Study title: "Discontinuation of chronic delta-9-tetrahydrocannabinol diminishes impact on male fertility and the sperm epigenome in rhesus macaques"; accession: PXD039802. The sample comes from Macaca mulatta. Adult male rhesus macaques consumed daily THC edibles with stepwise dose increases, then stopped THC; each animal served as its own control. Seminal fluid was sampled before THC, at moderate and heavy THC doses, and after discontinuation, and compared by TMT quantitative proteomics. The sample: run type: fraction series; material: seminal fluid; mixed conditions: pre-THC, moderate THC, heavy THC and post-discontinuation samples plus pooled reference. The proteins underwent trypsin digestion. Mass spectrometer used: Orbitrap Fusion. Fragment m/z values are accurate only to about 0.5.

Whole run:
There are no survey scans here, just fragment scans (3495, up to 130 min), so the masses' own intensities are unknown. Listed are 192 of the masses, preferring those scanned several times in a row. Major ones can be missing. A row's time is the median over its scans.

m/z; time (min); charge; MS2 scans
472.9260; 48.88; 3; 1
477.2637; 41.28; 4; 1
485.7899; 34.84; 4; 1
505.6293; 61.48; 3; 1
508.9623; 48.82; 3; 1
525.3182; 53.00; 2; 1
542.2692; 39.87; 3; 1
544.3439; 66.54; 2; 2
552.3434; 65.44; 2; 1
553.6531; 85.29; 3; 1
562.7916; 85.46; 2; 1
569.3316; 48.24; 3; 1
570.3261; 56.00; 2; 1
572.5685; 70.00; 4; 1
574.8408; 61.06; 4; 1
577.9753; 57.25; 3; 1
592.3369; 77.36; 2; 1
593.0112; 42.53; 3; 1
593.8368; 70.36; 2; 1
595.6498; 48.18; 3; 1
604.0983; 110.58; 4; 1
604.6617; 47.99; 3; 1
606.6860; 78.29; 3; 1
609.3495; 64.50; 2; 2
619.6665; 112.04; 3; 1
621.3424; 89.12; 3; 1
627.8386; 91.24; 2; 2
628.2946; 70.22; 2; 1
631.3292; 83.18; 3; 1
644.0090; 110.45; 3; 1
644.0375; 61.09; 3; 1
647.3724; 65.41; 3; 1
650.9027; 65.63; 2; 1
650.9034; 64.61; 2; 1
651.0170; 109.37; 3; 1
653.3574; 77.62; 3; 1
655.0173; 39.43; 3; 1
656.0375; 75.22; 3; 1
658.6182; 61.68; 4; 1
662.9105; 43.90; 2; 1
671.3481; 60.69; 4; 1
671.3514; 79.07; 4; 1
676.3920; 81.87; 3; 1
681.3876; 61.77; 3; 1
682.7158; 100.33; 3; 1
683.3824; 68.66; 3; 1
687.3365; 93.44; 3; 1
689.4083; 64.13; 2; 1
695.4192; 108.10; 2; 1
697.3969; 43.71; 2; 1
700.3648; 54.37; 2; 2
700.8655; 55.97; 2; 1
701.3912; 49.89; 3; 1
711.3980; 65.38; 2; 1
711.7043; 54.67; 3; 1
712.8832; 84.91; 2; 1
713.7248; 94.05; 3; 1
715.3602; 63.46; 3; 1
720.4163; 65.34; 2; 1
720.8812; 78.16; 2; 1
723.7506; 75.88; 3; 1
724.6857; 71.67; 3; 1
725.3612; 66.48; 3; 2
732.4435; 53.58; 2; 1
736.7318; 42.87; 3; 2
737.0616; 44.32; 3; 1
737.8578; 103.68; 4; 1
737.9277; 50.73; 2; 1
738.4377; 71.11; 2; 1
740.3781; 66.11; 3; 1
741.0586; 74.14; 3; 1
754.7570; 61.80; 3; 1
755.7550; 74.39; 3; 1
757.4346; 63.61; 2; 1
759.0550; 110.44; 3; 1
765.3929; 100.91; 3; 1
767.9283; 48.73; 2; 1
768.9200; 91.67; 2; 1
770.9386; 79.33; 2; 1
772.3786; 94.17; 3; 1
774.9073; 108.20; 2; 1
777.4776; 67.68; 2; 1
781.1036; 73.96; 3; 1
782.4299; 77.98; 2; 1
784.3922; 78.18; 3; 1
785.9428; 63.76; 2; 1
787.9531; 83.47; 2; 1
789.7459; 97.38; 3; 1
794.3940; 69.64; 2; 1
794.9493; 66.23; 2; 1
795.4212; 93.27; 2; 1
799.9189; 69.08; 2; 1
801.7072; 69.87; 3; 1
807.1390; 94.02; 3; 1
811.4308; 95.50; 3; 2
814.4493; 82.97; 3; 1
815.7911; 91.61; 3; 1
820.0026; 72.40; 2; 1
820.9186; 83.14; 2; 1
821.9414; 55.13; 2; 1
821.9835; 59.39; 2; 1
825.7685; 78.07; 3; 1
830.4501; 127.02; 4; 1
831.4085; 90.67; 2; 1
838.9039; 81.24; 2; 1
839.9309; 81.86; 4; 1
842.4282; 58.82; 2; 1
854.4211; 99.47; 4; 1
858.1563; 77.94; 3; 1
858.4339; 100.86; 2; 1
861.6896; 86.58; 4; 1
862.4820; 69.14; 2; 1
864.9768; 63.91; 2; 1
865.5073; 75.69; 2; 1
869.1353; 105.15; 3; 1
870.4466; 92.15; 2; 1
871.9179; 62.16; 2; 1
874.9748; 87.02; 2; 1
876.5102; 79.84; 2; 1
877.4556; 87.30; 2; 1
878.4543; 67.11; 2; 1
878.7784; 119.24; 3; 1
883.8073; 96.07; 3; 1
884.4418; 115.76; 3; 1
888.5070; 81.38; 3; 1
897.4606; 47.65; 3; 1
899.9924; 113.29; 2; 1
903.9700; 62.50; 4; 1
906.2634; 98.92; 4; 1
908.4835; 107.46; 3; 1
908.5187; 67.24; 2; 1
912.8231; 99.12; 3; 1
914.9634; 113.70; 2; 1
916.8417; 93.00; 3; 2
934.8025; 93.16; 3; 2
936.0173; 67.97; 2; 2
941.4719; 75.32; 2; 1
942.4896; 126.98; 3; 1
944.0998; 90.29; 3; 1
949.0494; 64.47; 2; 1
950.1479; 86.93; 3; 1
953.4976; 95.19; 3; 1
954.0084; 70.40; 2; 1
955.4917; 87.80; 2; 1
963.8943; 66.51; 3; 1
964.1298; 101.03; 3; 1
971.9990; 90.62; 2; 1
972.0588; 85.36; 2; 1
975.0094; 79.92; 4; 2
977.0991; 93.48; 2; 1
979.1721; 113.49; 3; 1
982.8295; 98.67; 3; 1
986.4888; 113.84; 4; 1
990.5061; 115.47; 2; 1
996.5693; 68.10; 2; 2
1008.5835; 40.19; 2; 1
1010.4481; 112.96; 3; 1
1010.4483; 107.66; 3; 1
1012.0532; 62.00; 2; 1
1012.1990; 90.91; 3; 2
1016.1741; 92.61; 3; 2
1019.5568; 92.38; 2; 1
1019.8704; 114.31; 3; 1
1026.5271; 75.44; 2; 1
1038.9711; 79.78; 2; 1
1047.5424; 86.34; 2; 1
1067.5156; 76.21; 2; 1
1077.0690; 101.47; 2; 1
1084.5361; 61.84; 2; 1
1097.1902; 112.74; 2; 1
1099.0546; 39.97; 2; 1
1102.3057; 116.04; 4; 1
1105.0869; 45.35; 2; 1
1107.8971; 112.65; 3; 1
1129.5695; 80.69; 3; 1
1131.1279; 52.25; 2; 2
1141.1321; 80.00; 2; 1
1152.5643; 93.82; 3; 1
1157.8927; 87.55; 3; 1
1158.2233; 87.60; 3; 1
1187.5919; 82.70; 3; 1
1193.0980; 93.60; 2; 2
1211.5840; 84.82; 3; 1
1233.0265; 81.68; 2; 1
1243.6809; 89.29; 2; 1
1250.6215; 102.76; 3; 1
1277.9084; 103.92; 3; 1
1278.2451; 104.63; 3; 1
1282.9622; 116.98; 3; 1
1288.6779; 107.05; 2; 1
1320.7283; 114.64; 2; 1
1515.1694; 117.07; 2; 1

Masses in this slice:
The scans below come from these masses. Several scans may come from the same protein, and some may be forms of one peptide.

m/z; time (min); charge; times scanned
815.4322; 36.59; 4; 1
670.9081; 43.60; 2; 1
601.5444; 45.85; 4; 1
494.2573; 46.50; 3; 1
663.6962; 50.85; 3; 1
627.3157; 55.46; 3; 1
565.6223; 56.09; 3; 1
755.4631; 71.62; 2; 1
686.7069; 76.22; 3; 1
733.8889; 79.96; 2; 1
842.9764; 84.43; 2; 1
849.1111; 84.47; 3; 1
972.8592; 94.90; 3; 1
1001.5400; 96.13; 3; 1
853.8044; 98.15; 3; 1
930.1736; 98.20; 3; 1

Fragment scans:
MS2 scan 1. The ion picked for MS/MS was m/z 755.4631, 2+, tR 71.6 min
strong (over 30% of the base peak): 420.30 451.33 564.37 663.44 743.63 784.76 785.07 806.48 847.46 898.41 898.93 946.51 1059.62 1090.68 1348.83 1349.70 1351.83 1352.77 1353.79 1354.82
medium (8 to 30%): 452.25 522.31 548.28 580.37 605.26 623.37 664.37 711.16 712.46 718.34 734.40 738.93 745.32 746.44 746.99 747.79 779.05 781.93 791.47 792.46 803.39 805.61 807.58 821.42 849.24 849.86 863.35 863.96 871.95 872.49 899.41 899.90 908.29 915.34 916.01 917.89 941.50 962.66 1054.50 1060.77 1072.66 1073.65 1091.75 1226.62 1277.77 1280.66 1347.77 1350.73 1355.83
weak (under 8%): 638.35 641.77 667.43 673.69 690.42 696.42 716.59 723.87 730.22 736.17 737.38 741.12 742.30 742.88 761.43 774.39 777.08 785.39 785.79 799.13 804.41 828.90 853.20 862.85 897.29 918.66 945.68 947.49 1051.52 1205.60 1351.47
ID: (+304.21)-DQGLEVLK(+304.21), almost certain
Source protein: Membrane-bound transcription factor site-1 protease (MBTPS1, G7NPE6)
Matched peaks: 420.30: b1, 451.33: y1, 452.25: y1 isotope, 548.28: b2, 564.37: y2, 605.26: b3, 663.44: y3, 664.37: y3 isotope, 690.42: a4, 718.34: b4, 746.44: precursor-18^2+, 792.46: y4, 847.46: b5, 945.68: y6-17, 946.51: b6, 947.49: b6 isotope, 962.66: y6, 1059.62: b7, 1060.77: b7 isotope, 1072.66: y7-18, 1073.65: y7-17, 1090.68: y7, 1091.75: y7 isotope

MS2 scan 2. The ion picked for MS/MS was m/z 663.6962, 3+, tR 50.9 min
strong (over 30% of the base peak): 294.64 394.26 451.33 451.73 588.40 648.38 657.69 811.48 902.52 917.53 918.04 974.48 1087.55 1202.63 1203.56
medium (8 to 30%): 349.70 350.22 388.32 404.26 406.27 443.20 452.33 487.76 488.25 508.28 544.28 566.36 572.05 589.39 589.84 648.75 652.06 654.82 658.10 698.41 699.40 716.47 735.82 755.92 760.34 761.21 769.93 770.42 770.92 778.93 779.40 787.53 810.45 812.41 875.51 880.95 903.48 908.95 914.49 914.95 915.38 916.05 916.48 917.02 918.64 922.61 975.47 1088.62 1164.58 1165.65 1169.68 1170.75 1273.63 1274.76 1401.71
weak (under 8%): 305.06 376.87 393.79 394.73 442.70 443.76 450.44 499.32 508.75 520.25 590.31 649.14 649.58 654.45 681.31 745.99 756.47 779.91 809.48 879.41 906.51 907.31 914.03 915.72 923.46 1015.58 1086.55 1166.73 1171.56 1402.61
ID: (+304.21)-SQQYYLN(+0.98)AQHK(+304.21), almost certain
Source protein: Semenogelin-2 (SEMG2, Q95196)
Matched peaks: 294.64: y2^2+, 451.33: y1, 451.73: y5^2+, 487.76: b5^2+, 508.28: y6^2+, 520.25: b2, 544.28: b6^2+, 588.40: y2, 589.39: y2 isotope, 589.84: y7^2+, 648.38: b3, 657.69: precursor-18^3+, 698.41: y3-18, 699.40: y3-17, 716.47: y3, 769.93: b10^2+, 787.53: y4, 811.48: b4, 812.41: b4 isotope, 902.52: y5, 903.48: y5 isotope, 974.48: b5, 975.47: b5 isotope, 1015.58: y6, 1087.55: b6, 1088.62: b6 isotope, 1202.63: b7, 1203.56: b7 isotope, 1273.63: b8, 1274.76: b8 isotope, 1401.71: b9, 1402.61: b9 isotope

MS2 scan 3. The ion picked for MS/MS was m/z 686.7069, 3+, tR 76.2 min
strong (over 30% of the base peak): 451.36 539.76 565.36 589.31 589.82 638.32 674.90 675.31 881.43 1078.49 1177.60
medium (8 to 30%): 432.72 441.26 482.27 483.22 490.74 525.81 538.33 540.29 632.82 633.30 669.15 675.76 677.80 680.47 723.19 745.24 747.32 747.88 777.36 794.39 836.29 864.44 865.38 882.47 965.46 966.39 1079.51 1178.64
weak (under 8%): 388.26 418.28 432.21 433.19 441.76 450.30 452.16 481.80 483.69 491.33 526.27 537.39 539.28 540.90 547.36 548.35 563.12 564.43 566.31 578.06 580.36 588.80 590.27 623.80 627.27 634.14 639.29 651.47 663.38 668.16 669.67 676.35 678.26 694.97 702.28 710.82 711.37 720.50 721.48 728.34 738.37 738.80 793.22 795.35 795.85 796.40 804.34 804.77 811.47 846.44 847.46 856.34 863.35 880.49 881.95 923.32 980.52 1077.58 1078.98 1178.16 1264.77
ID: (+304.21)-IGYPDDIVSNDNK(+304.21), almost certain
Source protein: Neprilysin (MME, F7H3Y6)
Matched peaks: 418.28: b1, 441.26: y5^2+, 451.36: y1, 483.22: b6^2+, 490.74: y6^2+, 538.33: y7-18^2+, 539.76: b7^2+, 548.35: y2-17, 565.36: y2, 566.31: y2 isotope, 589.31: b8^2+, 632.82: b9^2+, 638.32: b3, 639.29: b3 isotope, 663.38: y3-17, 680.47: y3, 710.82: y10^2+, 747.32: b11^2+, 777.36: y4-17, 794.39: y4, 864.44: y5-17, 865.38: y5-17 isotope, 881.43: y5, 965.46: b6, 966.39: b6 isotope, 980.52: y6, 1078.49: b7, 1177.60: b8, 1264.77: b9

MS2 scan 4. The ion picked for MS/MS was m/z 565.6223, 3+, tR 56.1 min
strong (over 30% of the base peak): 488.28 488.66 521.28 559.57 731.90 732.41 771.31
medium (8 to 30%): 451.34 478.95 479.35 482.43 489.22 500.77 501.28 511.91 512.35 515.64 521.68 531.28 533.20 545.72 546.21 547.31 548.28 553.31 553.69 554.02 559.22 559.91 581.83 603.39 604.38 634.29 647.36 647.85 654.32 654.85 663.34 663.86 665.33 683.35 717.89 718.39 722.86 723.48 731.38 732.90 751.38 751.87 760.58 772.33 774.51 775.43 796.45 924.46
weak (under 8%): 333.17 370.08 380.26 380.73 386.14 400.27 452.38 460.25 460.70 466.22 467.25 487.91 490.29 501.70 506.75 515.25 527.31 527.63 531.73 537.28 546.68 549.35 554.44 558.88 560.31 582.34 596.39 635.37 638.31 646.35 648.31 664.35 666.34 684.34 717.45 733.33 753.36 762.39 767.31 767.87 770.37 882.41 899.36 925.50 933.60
ID: (+304.21)-GSFSIQHTYHVD, almost certain
Source protein: Semenogelin-2 (SEMG2, Q95196)
Matched peaks: 370.08: y3, 488.28: b10^3+, 521.28: b11^3+, 531.28: b7^2+, 533.20: y4, 559.57: precursor-18^3+, 581.83: b8^2+, 596.39: b3, 634.29: y5, 635.37: y5 isotope, 663.34: b9^2+, 665.33: b4-18, 666.34: b4-18 isotope, 683.35: b4, 684.34: b4 isotope, 731.90: b10^2+, 771.31: y6, 772.33: y6 isotope, 796.45: b5, 899.36: y7, 924.46: b6, 925.50: b6 isotope

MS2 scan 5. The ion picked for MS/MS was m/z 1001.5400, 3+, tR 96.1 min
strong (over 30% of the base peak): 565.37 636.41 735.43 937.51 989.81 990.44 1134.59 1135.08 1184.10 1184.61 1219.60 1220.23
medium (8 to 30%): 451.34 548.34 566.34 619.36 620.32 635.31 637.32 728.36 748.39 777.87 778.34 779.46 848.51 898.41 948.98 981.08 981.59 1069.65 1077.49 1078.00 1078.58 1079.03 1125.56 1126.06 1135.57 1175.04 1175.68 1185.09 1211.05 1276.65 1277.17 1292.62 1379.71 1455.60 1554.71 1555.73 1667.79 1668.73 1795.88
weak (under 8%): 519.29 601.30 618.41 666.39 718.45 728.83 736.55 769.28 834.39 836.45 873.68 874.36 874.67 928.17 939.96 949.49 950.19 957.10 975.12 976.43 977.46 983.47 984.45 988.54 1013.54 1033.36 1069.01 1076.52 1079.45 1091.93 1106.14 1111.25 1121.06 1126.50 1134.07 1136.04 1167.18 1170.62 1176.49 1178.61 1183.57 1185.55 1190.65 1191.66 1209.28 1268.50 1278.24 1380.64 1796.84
ID: (+304.21)-GR(+0.98)TQGGSQTNYVLQTEELVANK(+304.21), highly likely
Source protein: Semenogelin-2 (SEMG2, Q95196)
Matched peaks: 451.34: y1, 519.29: b2, 548.34: y2-17, 565.37: y2, 566.34: y2 isotope, 618.41: y3-18, 619.36: y3-17, 636.41: y3, 637.32: y3 isotope, 718.45: y4-17, 728.36: b11^2+, 735.43: y4, 736.55: y4 isotope, 748.39: b4, 777.87: b12^2+, 848.51: y5, 898.41: b14^2+, 939.96: b15-18^2+, 948.98: b15^2+, 949.49: b7, 977.46: y6, 1013.54: b16^2+, 1069.01: b17-18^2+, 1077.49: b8, 1078.00: b17^2+, 1125.56: b18-18^2+, 1134.59: b18^2+, 1175.04: b19-18^2+, 1178.61: b9, 1184.10: b19^2+, 1190.65: y8-17, 1191.66: y8-17 isotope, 1211.05: b20-17^2+ or b20-18^2+, 1219.60: b20^2+, 1276.65: b21^2+, 1292.62: b10, 1455.60: b11, 1554.71: b12, 1555.73: b12 isotope, 1667.79: b13, 1668.73: b13 isotope, 1795.88: b14, 1796.84: b14 isotope

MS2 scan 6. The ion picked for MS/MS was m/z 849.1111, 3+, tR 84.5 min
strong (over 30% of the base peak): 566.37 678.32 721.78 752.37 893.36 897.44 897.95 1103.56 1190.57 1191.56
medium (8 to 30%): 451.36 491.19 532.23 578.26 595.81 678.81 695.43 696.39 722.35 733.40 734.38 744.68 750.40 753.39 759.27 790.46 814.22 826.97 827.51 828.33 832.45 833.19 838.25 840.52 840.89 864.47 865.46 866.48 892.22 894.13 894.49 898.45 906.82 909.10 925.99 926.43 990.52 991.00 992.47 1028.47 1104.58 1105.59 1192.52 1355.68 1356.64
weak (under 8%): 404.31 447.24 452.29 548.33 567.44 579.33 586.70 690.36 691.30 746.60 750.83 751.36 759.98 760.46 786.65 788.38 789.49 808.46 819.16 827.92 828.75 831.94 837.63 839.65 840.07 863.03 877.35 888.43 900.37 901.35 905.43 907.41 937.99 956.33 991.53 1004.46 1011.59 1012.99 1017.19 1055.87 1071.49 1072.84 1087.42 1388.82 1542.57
ID: (+304.21)-VQSNC(+57.02)PLSPTEYLGEDK(+304.21), almost certain
Source protein: von Willebrand factor A domain-containing protein 5A (VWA5A, F6VIM6)
Matched peaks: 404.31: b1, 451.36: y1, 452.29: y1 isotope, 532.23: b2, 548.33: y2-18, 566.37: y2, 567.44: y2 isotope, 595.81: b8^2+, 678.32: y9^2+, 695.43: y3, 696.39: y3 isotope, 721.78: y10^2+, 733.40: b4, 734.38: y4-18, 750.40: b11-18^2+, 752.37: y4, 753.39: y4 isotope, 759.27: b11^2+, 826.97: y12^2+, 831.94: b12-18^2+, 840.89: b12^2+, 865.46: y5, 866.48: y5 isotope, 888.43: b13-18^2+, 893.36: b5, 897.95: b13^2+, 906.82: y13^2+, 926.43: b14^2+, 990.52: b6, 1011.59: y6-17, 1028.47: y6, 1071.49: y16^2+, 1103.56: b7, 1104.58: b7 isotope, 1190.57: b8, 1191.56: b8 isotope, 1355.68: y9, 1356.64: y9 isotope, 1388.82: b10

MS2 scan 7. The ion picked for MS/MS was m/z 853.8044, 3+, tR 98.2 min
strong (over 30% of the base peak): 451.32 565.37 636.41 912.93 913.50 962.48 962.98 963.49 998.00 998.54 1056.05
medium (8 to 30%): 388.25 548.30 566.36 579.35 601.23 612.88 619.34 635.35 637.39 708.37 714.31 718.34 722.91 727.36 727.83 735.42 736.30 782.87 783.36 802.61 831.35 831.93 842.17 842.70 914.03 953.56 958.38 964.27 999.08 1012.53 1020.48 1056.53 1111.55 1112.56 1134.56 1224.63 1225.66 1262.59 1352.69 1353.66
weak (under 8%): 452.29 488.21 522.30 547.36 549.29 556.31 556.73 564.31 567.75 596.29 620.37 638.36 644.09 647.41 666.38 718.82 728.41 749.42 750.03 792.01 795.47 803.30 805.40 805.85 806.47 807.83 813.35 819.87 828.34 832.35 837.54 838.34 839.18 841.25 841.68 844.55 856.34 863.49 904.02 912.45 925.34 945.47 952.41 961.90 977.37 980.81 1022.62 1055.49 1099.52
Compared with scan 5, this peptide measures about 443.21 Da lighter. Recurring here: scan 5's y1, y2 and y3. Shifted by that mass, divided by the ion's charge: scan 5's b11 to 1012.53 (b7 here), b12 to 1111.55 (b8 here), b13 to 1224.63 (b9 here), b14 to 1352.69 (b10 here), b15^2+ to 727.36 (b11^2+ here).
ID: (+304.21)-GGSQTNYVLQTEELVANK(+304.21), almost certain
Source protein: Semenogelin-2 (SEMG2, Q95196)
Matched peaks: 451.32: y1, 452.29: y1 isotope, 547.36: y2-18, 548.30: y2-17, 549.29: y2-17 isotope, 565.37: y2, 566.36: y2 isotope, 612.88: b9^2+, 619.34: y3-17, 620.37: y3-17 isotope, 636.41: y3, 637.39: y3 isotope, 727.36: b11^2+, 735.42: y4 or b5, 782.87: b12-18^2+, 792.01: b12^2+, 831.35: b6-18, 912.93: b14^2+ or y13^2+, 953.56: b15-18^2+, 962.48: b15^2+, 998.00: b16^2+, 1012.53: b7, 1099.52: y17^2+, 1111.55: b8, 1112.56: b8 isotope, 1224.63: b9, 1225.66: b9 isotope, 1352.69: b10, 1353.66: b10 isotope

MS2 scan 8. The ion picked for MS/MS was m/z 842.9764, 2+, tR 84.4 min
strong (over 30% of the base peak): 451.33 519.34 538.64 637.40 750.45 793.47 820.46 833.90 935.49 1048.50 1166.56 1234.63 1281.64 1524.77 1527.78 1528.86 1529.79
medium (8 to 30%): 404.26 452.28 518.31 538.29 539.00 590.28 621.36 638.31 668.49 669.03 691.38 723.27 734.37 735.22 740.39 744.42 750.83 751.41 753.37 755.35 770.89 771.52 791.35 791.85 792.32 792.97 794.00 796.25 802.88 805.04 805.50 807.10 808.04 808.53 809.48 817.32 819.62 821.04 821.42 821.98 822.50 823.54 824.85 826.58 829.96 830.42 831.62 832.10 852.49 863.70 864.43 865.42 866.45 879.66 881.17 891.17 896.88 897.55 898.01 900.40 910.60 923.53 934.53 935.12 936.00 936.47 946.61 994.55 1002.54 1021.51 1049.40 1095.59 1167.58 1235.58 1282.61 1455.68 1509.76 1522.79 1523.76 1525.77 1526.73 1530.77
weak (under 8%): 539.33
ID: (+304.21)-VDATEDLWK(+304.21), almost certain
Source protein: S-formylglutathione hydrolase (ESD, F6Z3Y0)
Matched peaks: 404.26: b1, 451.33: y1, 452.28: y1 isotope, 519.34: b2, 590.28: b3, 637.40: y2, 638.31: y2 isotope, 691.38: b4, 750.45: y3, 820.46: b5, 833.90: precursor-18^2+, 865.42: y4, 866.45: y4 isotope, 935.49: b6, 994.55: y5, 1048.50: b7, 1049.40: b7 isotope, 1095.59: y6, 1166.56: y7, 1167.58: y7 isotope, 1234.63: b8, 1235.58: b8 isotope, 1281.64: y8, 1282.61: y8 isotope

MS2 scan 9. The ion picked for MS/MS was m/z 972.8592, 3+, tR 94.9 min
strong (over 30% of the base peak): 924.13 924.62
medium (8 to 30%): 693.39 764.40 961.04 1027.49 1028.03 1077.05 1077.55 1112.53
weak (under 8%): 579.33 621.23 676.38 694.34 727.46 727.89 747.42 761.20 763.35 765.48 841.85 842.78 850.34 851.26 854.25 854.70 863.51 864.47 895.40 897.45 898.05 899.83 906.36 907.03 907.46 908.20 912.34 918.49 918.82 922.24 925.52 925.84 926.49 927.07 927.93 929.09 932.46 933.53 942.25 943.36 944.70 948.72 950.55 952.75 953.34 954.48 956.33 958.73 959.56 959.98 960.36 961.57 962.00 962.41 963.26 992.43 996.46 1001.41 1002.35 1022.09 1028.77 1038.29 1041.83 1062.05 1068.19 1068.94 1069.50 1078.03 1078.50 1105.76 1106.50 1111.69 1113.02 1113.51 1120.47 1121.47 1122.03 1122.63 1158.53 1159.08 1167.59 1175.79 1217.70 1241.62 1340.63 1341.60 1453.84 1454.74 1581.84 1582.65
ID: (+304.21)-TQGGSQTNYVLQTEELVANK(+304.21)Q, highly likely
Source protein: Semenogelin-2 (SEMG2, Q95196)
Matched peaks: 579.33: y2, 676.38: y3-17, 693.39: y3, 694.34: y3 isotope, 747.42: y4-17, 764.40: y4, 765.48: y4 isotope, 959.56: y6-17, 1027.49: y15^2+ or b16^2+, 1077.55: b17^2+, 1112.53: b18^2+, 1241.62: b9, 1340.63: b10, 1341.60: b10 isotope, 1581.84: b12, 1582.65: b12 isotope

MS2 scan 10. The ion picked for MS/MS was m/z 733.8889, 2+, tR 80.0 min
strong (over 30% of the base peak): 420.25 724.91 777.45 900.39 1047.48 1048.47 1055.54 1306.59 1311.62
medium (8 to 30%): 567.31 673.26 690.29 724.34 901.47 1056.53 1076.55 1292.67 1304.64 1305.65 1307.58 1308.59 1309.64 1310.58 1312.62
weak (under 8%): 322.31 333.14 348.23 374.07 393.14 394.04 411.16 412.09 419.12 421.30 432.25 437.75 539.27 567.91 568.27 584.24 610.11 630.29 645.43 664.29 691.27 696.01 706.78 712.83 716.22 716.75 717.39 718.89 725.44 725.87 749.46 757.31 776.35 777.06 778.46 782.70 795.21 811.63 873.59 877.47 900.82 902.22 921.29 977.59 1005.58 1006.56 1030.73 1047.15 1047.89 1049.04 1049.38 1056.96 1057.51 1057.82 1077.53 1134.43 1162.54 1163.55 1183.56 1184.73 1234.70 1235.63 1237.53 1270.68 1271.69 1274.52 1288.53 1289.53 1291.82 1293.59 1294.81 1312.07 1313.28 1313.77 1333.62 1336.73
ID: (+304.21)-DFPLPMASER, almost certain
Source protein: Serine peptidase inhibitor Kazal type 8 (putative) (SPINK8, A0A1D5QTU0)
Matched peaks: 420.25: b1, 421.30: b1 isotope, 539.27: a2, 567.31: b2, 664.29: b3, 673.26: y6-17, 690.29: y6, 691.27: y6 isotope, 724.91: precursor-18^2+, 749.46: a4, 777.45: b4, 778.46: b4 isotope, 900.39: y8, 1005.58: b6, 1006.56: b6 isotope, 1047.48: y9, 1076.55: b7, 1077.53: b7 isotope, 1163.55: b8, 1292.67: b9, 1293.59: b9 isotope

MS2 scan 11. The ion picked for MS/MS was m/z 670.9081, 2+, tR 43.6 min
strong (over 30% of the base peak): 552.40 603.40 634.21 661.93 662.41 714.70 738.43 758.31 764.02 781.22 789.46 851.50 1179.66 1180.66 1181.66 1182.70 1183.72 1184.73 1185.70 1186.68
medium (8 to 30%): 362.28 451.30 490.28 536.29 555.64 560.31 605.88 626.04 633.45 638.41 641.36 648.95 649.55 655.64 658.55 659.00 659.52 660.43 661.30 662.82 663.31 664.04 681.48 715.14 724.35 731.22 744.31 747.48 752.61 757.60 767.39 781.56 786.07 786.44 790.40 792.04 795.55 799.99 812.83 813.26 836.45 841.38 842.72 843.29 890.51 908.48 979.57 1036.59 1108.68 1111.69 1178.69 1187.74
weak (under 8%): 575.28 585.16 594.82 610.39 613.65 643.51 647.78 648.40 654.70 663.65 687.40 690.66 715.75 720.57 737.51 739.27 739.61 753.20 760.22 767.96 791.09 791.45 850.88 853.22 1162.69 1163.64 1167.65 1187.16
ID: (+304.21)-GQLGETK(+304.21), almost certain
Source protein: Serine peptidase inhibitor Kazal type 8 (putative) (SPINK8, A0A1D5QTU0)
Matched peaks: 362.28: b1, 451.30: y1, 490.28: b2, 552.40: y2, 603.40: b3, 643.51: b4-17, 660.43: b4, 661.30: b4 isotope, 661.93: precursor-18^2+, 681.48: y3, 720.57: y4-18, 738.43: y4, 739.27: y4 isotope, 789.46: b5, 790.40: b5 isotope, 851.50: y5, 890.51: b6, 979.57: y6

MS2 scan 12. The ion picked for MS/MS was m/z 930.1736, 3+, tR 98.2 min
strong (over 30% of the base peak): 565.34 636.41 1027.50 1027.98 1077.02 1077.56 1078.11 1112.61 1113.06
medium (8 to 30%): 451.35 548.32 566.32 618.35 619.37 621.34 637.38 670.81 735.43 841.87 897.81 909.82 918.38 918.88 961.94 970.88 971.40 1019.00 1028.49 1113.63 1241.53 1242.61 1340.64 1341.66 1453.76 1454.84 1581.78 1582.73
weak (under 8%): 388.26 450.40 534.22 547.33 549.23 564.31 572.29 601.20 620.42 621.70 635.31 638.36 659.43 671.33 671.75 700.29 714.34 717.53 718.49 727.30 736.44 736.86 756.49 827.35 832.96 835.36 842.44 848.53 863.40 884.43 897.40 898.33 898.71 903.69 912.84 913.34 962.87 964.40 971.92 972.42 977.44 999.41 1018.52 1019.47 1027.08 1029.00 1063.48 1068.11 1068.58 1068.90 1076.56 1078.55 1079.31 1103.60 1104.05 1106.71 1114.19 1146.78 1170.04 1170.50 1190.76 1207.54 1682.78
Against scan 9, the neutral mass is about 128.06 Da lighter. Recurring here: scan 9's b9, b10 and b12. Moved by the same mass: that scan's y2 to 451.35 (y1 here), y3 to 565.34 (y2 here), y4 to 636.41 (y3 here).
ID: (+304.21)-TQGGSQTNYVLQTEELVANK(+304.21), almost certain
Source protein: Semenogelin-2 (SEMG2, Q95196)
Matched peaks: 451.35: y1, 534.22: b2, 547.33: y2-18, 548.32: y2-17, 549.23: y2-17 isotope, 565.34: y2, 566.32: y2 isotope, 618.35: y3-18, 619.37: y3-17, 620.42: y3-17 isotope, 621.34: b9^2+, 636.41: y3, 637.38: y3 isotope, 670.81: b10^2+, 735.43: y4, 736.44: y4 isotope, 832.96: b13-18^2+, 841.87: b13^2+, 848.53: y5, 863.40: b6, 961.94: b15-18^2+, 964.40: b7, 971.40: b15^2+, 1027.50: y15^2+ or b16^2+, 1077.02: b17^2+, 1103.60: b18-18^2+, 1106.71: y7, 1113.06: b18^2+, 1241.53: b9, 1242.61: b9 isotope, 1340.64: b10, 1341.66: b10 isotope, 1453.76: b11, 1454.84: b11 isotope, 1581.78: b12, 1582.73: b12 isotope, 1682.78: b13

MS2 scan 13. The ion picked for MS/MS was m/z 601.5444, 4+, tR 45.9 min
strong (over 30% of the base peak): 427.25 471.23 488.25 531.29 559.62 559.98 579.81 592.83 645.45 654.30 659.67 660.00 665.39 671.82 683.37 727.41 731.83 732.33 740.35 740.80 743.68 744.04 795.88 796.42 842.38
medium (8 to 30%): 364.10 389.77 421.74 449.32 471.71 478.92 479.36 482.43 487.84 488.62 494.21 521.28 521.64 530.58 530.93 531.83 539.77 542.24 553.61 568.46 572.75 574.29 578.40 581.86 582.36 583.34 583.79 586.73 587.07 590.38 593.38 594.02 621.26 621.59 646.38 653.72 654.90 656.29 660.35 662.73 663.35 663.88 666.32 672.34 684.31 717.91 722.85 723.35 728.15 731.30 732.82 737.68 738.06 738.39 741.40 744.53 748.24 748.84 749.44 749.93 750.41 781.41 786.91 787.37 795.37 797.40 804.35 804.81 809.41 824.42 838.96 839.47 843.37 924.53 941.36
Relative to scan 4, this peptide measures about 708.30 Da heavier. Recurring here: that scan's b4, b5, b6 and b10^2+.
ID: (+304.21)-GSFSIQHTYHVDANDHDR, almost certain
Source protein: Semenogelin-2 (SEMG2, Q95196)
Matched peaks: 427.25: y3, 449.32: b2, 539.77: y9^2+, 542.24: y4, 559.98: b12^3+, 578.40: b3-18, 621.26: y10^2+, 656.29: y5, 660.00: b15^3+, 665.39: b4-18, 666.32: b4-18 isotope, 671.82: y11^2+, 683.37: b4, 684.31: b4 isotope, 727.41: y6, 731.83: b10^2+, 740.35: y12^2+, 744.04: b17^3+, 781.41: b11^2+, 796.42: b5, 797.40: b5 isotope, 804.35: y13^2+, 838.96: b12^2+, 842.38: y7, 843.37: y7 isotope, 924.53: b6, 941.36: y8

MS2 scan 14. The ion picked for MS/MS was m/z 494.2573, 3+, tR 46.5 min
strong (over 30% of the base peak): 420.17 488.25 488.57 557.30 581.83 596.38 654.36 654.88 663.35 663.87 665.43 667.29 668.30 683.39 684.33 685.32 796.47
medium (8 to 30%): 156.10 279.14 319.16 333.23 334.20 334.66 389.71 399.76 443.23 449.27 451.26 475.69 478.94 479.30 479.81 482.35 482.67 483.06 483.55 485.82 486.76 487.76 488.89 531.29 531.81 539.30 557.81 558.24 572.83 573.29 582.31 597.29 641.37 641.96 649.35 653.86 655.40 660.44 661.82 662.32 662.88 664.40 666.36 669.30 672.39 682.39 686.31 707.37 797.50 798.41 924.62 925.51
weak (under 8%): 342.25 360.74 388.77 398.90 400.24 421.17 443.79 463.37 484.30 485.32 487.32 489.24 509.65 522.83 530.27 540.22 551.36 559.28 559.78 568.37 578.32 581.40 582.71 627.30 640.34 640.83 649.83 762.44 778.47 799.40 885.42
Compared with scan 4, the neutral mass is about 214.09 Da lighter. The peaks in common include scan 4's b3, b4, b5, b6, b7^2+, b8^2+ and b9^2+. Moved by the same mass: scan 4's y3 to 156.10 (y1 here), y4 to 319.16 (y2 here), y5 to 420.17 (y3 here), y6 to 557.30 (y4 here), y7 to 685.32 (y5 here).
ID: (+304.21)-GSFSIQHTYH, almost certain
Source protein: Semenogelin-2 (SEMG2, Q95196)
Matched peaks: 156.10: y1, 279.14: y4^2+, 319.16: y2, 334.20: a1 or y5-18^2+, 398.90: b5^2+, 399.76: y6^2+, 420.17: y3, 421.17: y3 isotope, 443.23: y7^2+, 449.27: b2, 488.25: precursor-18^3+, 531.29: b7^2+, 539.30: y4-18, 557.30: y4, 568.37: a3, 572.83: b8-18^2+, 578.32: b3-18, 581.83: b8^2+, 596.38: b3, 597.29: b3 isotope, 654.36: b9-18^2+, 663.35: b9^2+, 683.39: b4, 684.33: b4 isotope, 685.32: y5, 686.31: y5 isotope, 778.47: b5-18, 796.47: b5, 797.50: b5 isotope, 885.42: y7, 924.62: b6, 925.51: b6 isotope

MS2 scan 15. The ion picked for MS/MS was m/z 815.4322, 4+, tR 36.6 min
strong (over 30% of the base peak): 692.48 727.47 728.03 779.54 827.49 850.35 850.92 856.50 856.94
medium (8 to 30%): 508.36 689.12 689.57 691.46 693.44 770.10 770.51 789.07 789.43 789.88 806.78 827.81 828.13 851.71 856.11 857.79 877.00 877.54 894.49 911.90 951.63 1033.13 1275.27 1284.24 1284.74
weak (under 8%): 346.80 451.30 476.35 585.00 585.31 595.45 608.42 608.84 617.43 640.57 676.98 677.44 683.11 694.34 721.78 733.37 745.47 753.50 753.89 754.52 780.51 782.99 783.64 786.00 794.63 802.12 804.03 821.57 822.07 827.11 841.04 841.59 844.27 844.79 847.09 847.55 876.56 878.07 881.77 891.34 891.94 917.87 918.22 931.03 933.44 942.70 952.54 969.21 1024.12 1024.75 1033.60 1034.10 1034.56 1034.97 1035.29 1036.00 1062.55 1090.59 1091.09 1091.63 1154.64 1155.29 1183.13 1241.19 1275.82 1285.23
ID: (+304.21)-K(+304.21)GGQVHHGTQNPSQDQGN(+0.98)SPSGK(+304.21), highly likely
Source protein: Semenogelin-2 (SEMG2, Q95196)
Matched peaks: 451.30: y1, 508.36: y2, 595.45: y3, 689.12: b14^3+, 692.48: y4, 693.44: y4 isotope, 727.47: b15^3+, 728.03: y18^3+, 753.89: y12^2+, 770.51: b16^3+, 779.54: y5, 780.51: y5 isotope, 789.43: b17^3+, 794.63: b2, 827.49: b18^3+, 856.50: b19^3+, 876.56: y6-18, 877.00: b11^2+, 894.49: y6, 951.63: y7 or a4, 1033.13: b14^2+, 1062.55: y8-17, 1154.64: b16^2+, 1183.13: b17^2+, 1275.27: b19-18^2+, 1284.24: b19^2+

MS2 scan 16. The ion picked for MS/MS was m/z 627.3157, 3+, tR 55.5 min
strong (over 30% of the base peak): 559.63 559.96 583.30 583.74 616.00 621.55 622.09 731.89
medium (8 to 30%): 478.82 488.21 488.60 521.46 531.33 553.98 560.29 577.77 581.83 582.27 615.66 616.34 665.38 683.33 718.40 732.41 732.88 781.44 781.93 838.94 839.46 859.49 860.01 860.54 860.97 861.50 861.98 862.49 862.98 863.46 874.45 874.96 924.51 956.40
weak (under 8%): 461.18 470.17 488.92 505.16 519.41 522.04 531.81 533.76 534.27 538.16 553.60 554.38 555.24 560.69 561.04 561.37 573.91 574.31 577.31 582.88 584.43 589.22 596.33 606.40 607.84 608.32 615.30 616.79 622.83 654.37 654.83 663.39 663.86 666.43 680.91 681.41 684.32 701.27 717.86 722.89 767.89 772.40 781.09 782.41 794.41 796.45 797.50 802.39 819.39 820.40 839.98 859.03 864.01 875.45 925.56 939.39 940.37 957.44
Against scan 4, this peptide measures about 185.08 Da heavier. The peaks in common include that scan's b3, b4, b5, b6, b7^2+, b8^2+ and b10^2+. Moved by the same mass: scan 4's y3 to 555.24 (y5 here), y4 to 718.40 (y6 here), y5 to 819.39 (y7 here), y6 to 956.40 (y8 here).
ID: (+304.21)-GSFSIQHTYHVDAN, almost certain
Source protein: Semenogelin-2 (SEMG2, Q95196)
Matched peaks: 478.82: y8^2+, 531.33: b7^2+, 555.24: y5, 559.63: b12^3+, 581.83: b8^2+, 583.74: b13^3+, 596.33: b3, 621.55: precursor-18^3+, 665.38: b4-18, 666.43: b4-18 isotope, 683.33: b4, 684.32: b4 isotope, 718.40: y6, 731.89: b10^2+, 781.44: b11^2+, 796.45: b5, 797.50: b5 isotope, 819.39: y7, 820.40: y7 isotope, 838.94: b12^2+, 874.45: b13^2+, 924.51: b6, 925.56: b6 isotope, 956.40: y8, 957.44: y8 isotope

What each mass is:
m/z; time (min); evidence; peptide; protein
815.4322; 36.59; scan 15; (+304.21)-K(+304.21)GGQVHHGTQNPSQDQGN(+0.98)SPSGK(+304.21); SEMG2
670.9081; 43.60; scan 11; (+304.21)-GQLGETK(+304.21); SPINK8
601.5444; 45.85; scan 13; (+304.21)-GSFSIQHTYHVDANDHDR; SEMG2
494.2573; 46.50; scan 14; (+304.21)-GSFSIQHTYH; SEMG2
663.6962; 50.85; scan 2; (+304.21)-SQQYYLN(+0.98)AQHK(+304.21); SEMG2
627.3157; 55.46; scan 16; (+304.21)-GSFSIQHTYHVDAN; SEMG2
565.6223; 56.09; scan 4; (+304.21)-GSFSIQHTYHVD; SEMG2
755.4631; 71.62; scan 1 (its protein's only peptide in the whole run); (+304.21)-DQGLEVLK(+304.21); MBTPS1 (rests on one peptide)
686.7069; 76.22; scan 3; (+304.21)-IGYPDDIVSNDNK(+304.21); MME
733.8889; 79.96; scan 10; (+304.21)-DFPLPMASER; SPINK8
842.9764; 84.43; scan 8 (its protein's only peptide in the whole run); (+304.21)-VDATEDLWK(+304.21); ESD (rests on one peptide)
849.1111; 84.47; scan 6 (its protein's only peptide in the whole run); (+304.21)-VQSNC(+57.02)PLSPTEYLGEDK(+304.21); VWA5A (rests on one peptide)
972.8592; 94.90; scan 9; (+304.21)-TQGGSQTNYVLQTEELVANK(+304.21)Q; SEMG2
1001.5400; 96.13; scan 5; (+304.21)-GR(+0.98)TQGGSQTNYVLQTEELVANK(+304.21); SEMG2
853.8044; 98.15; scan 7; (+304.21)-GGSQTNYVLQTEELVANK(+304.21); SEMG2
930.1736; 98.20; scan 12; (+304.21)-TQGGSQTNYVLQTEELVANK(+304.21); SEMG2

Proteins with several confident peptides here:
- Scans 2, 4, 5, 7, 9, 12, 13, 14, 15 and 16: 10 peptides of Semenogelin-2 (SEMG2, Q95196). These scans cover residues 61-78, 82-92, 131-153 and 184-206 of its 706 residues.
- Scans 10 and 11: 2 peptides of Serine peptidase inhibitor Kazal type 8 (putative) (SPINK8, A0A1D5QTU0). These scans cover residues 23-39 of its 97 residues.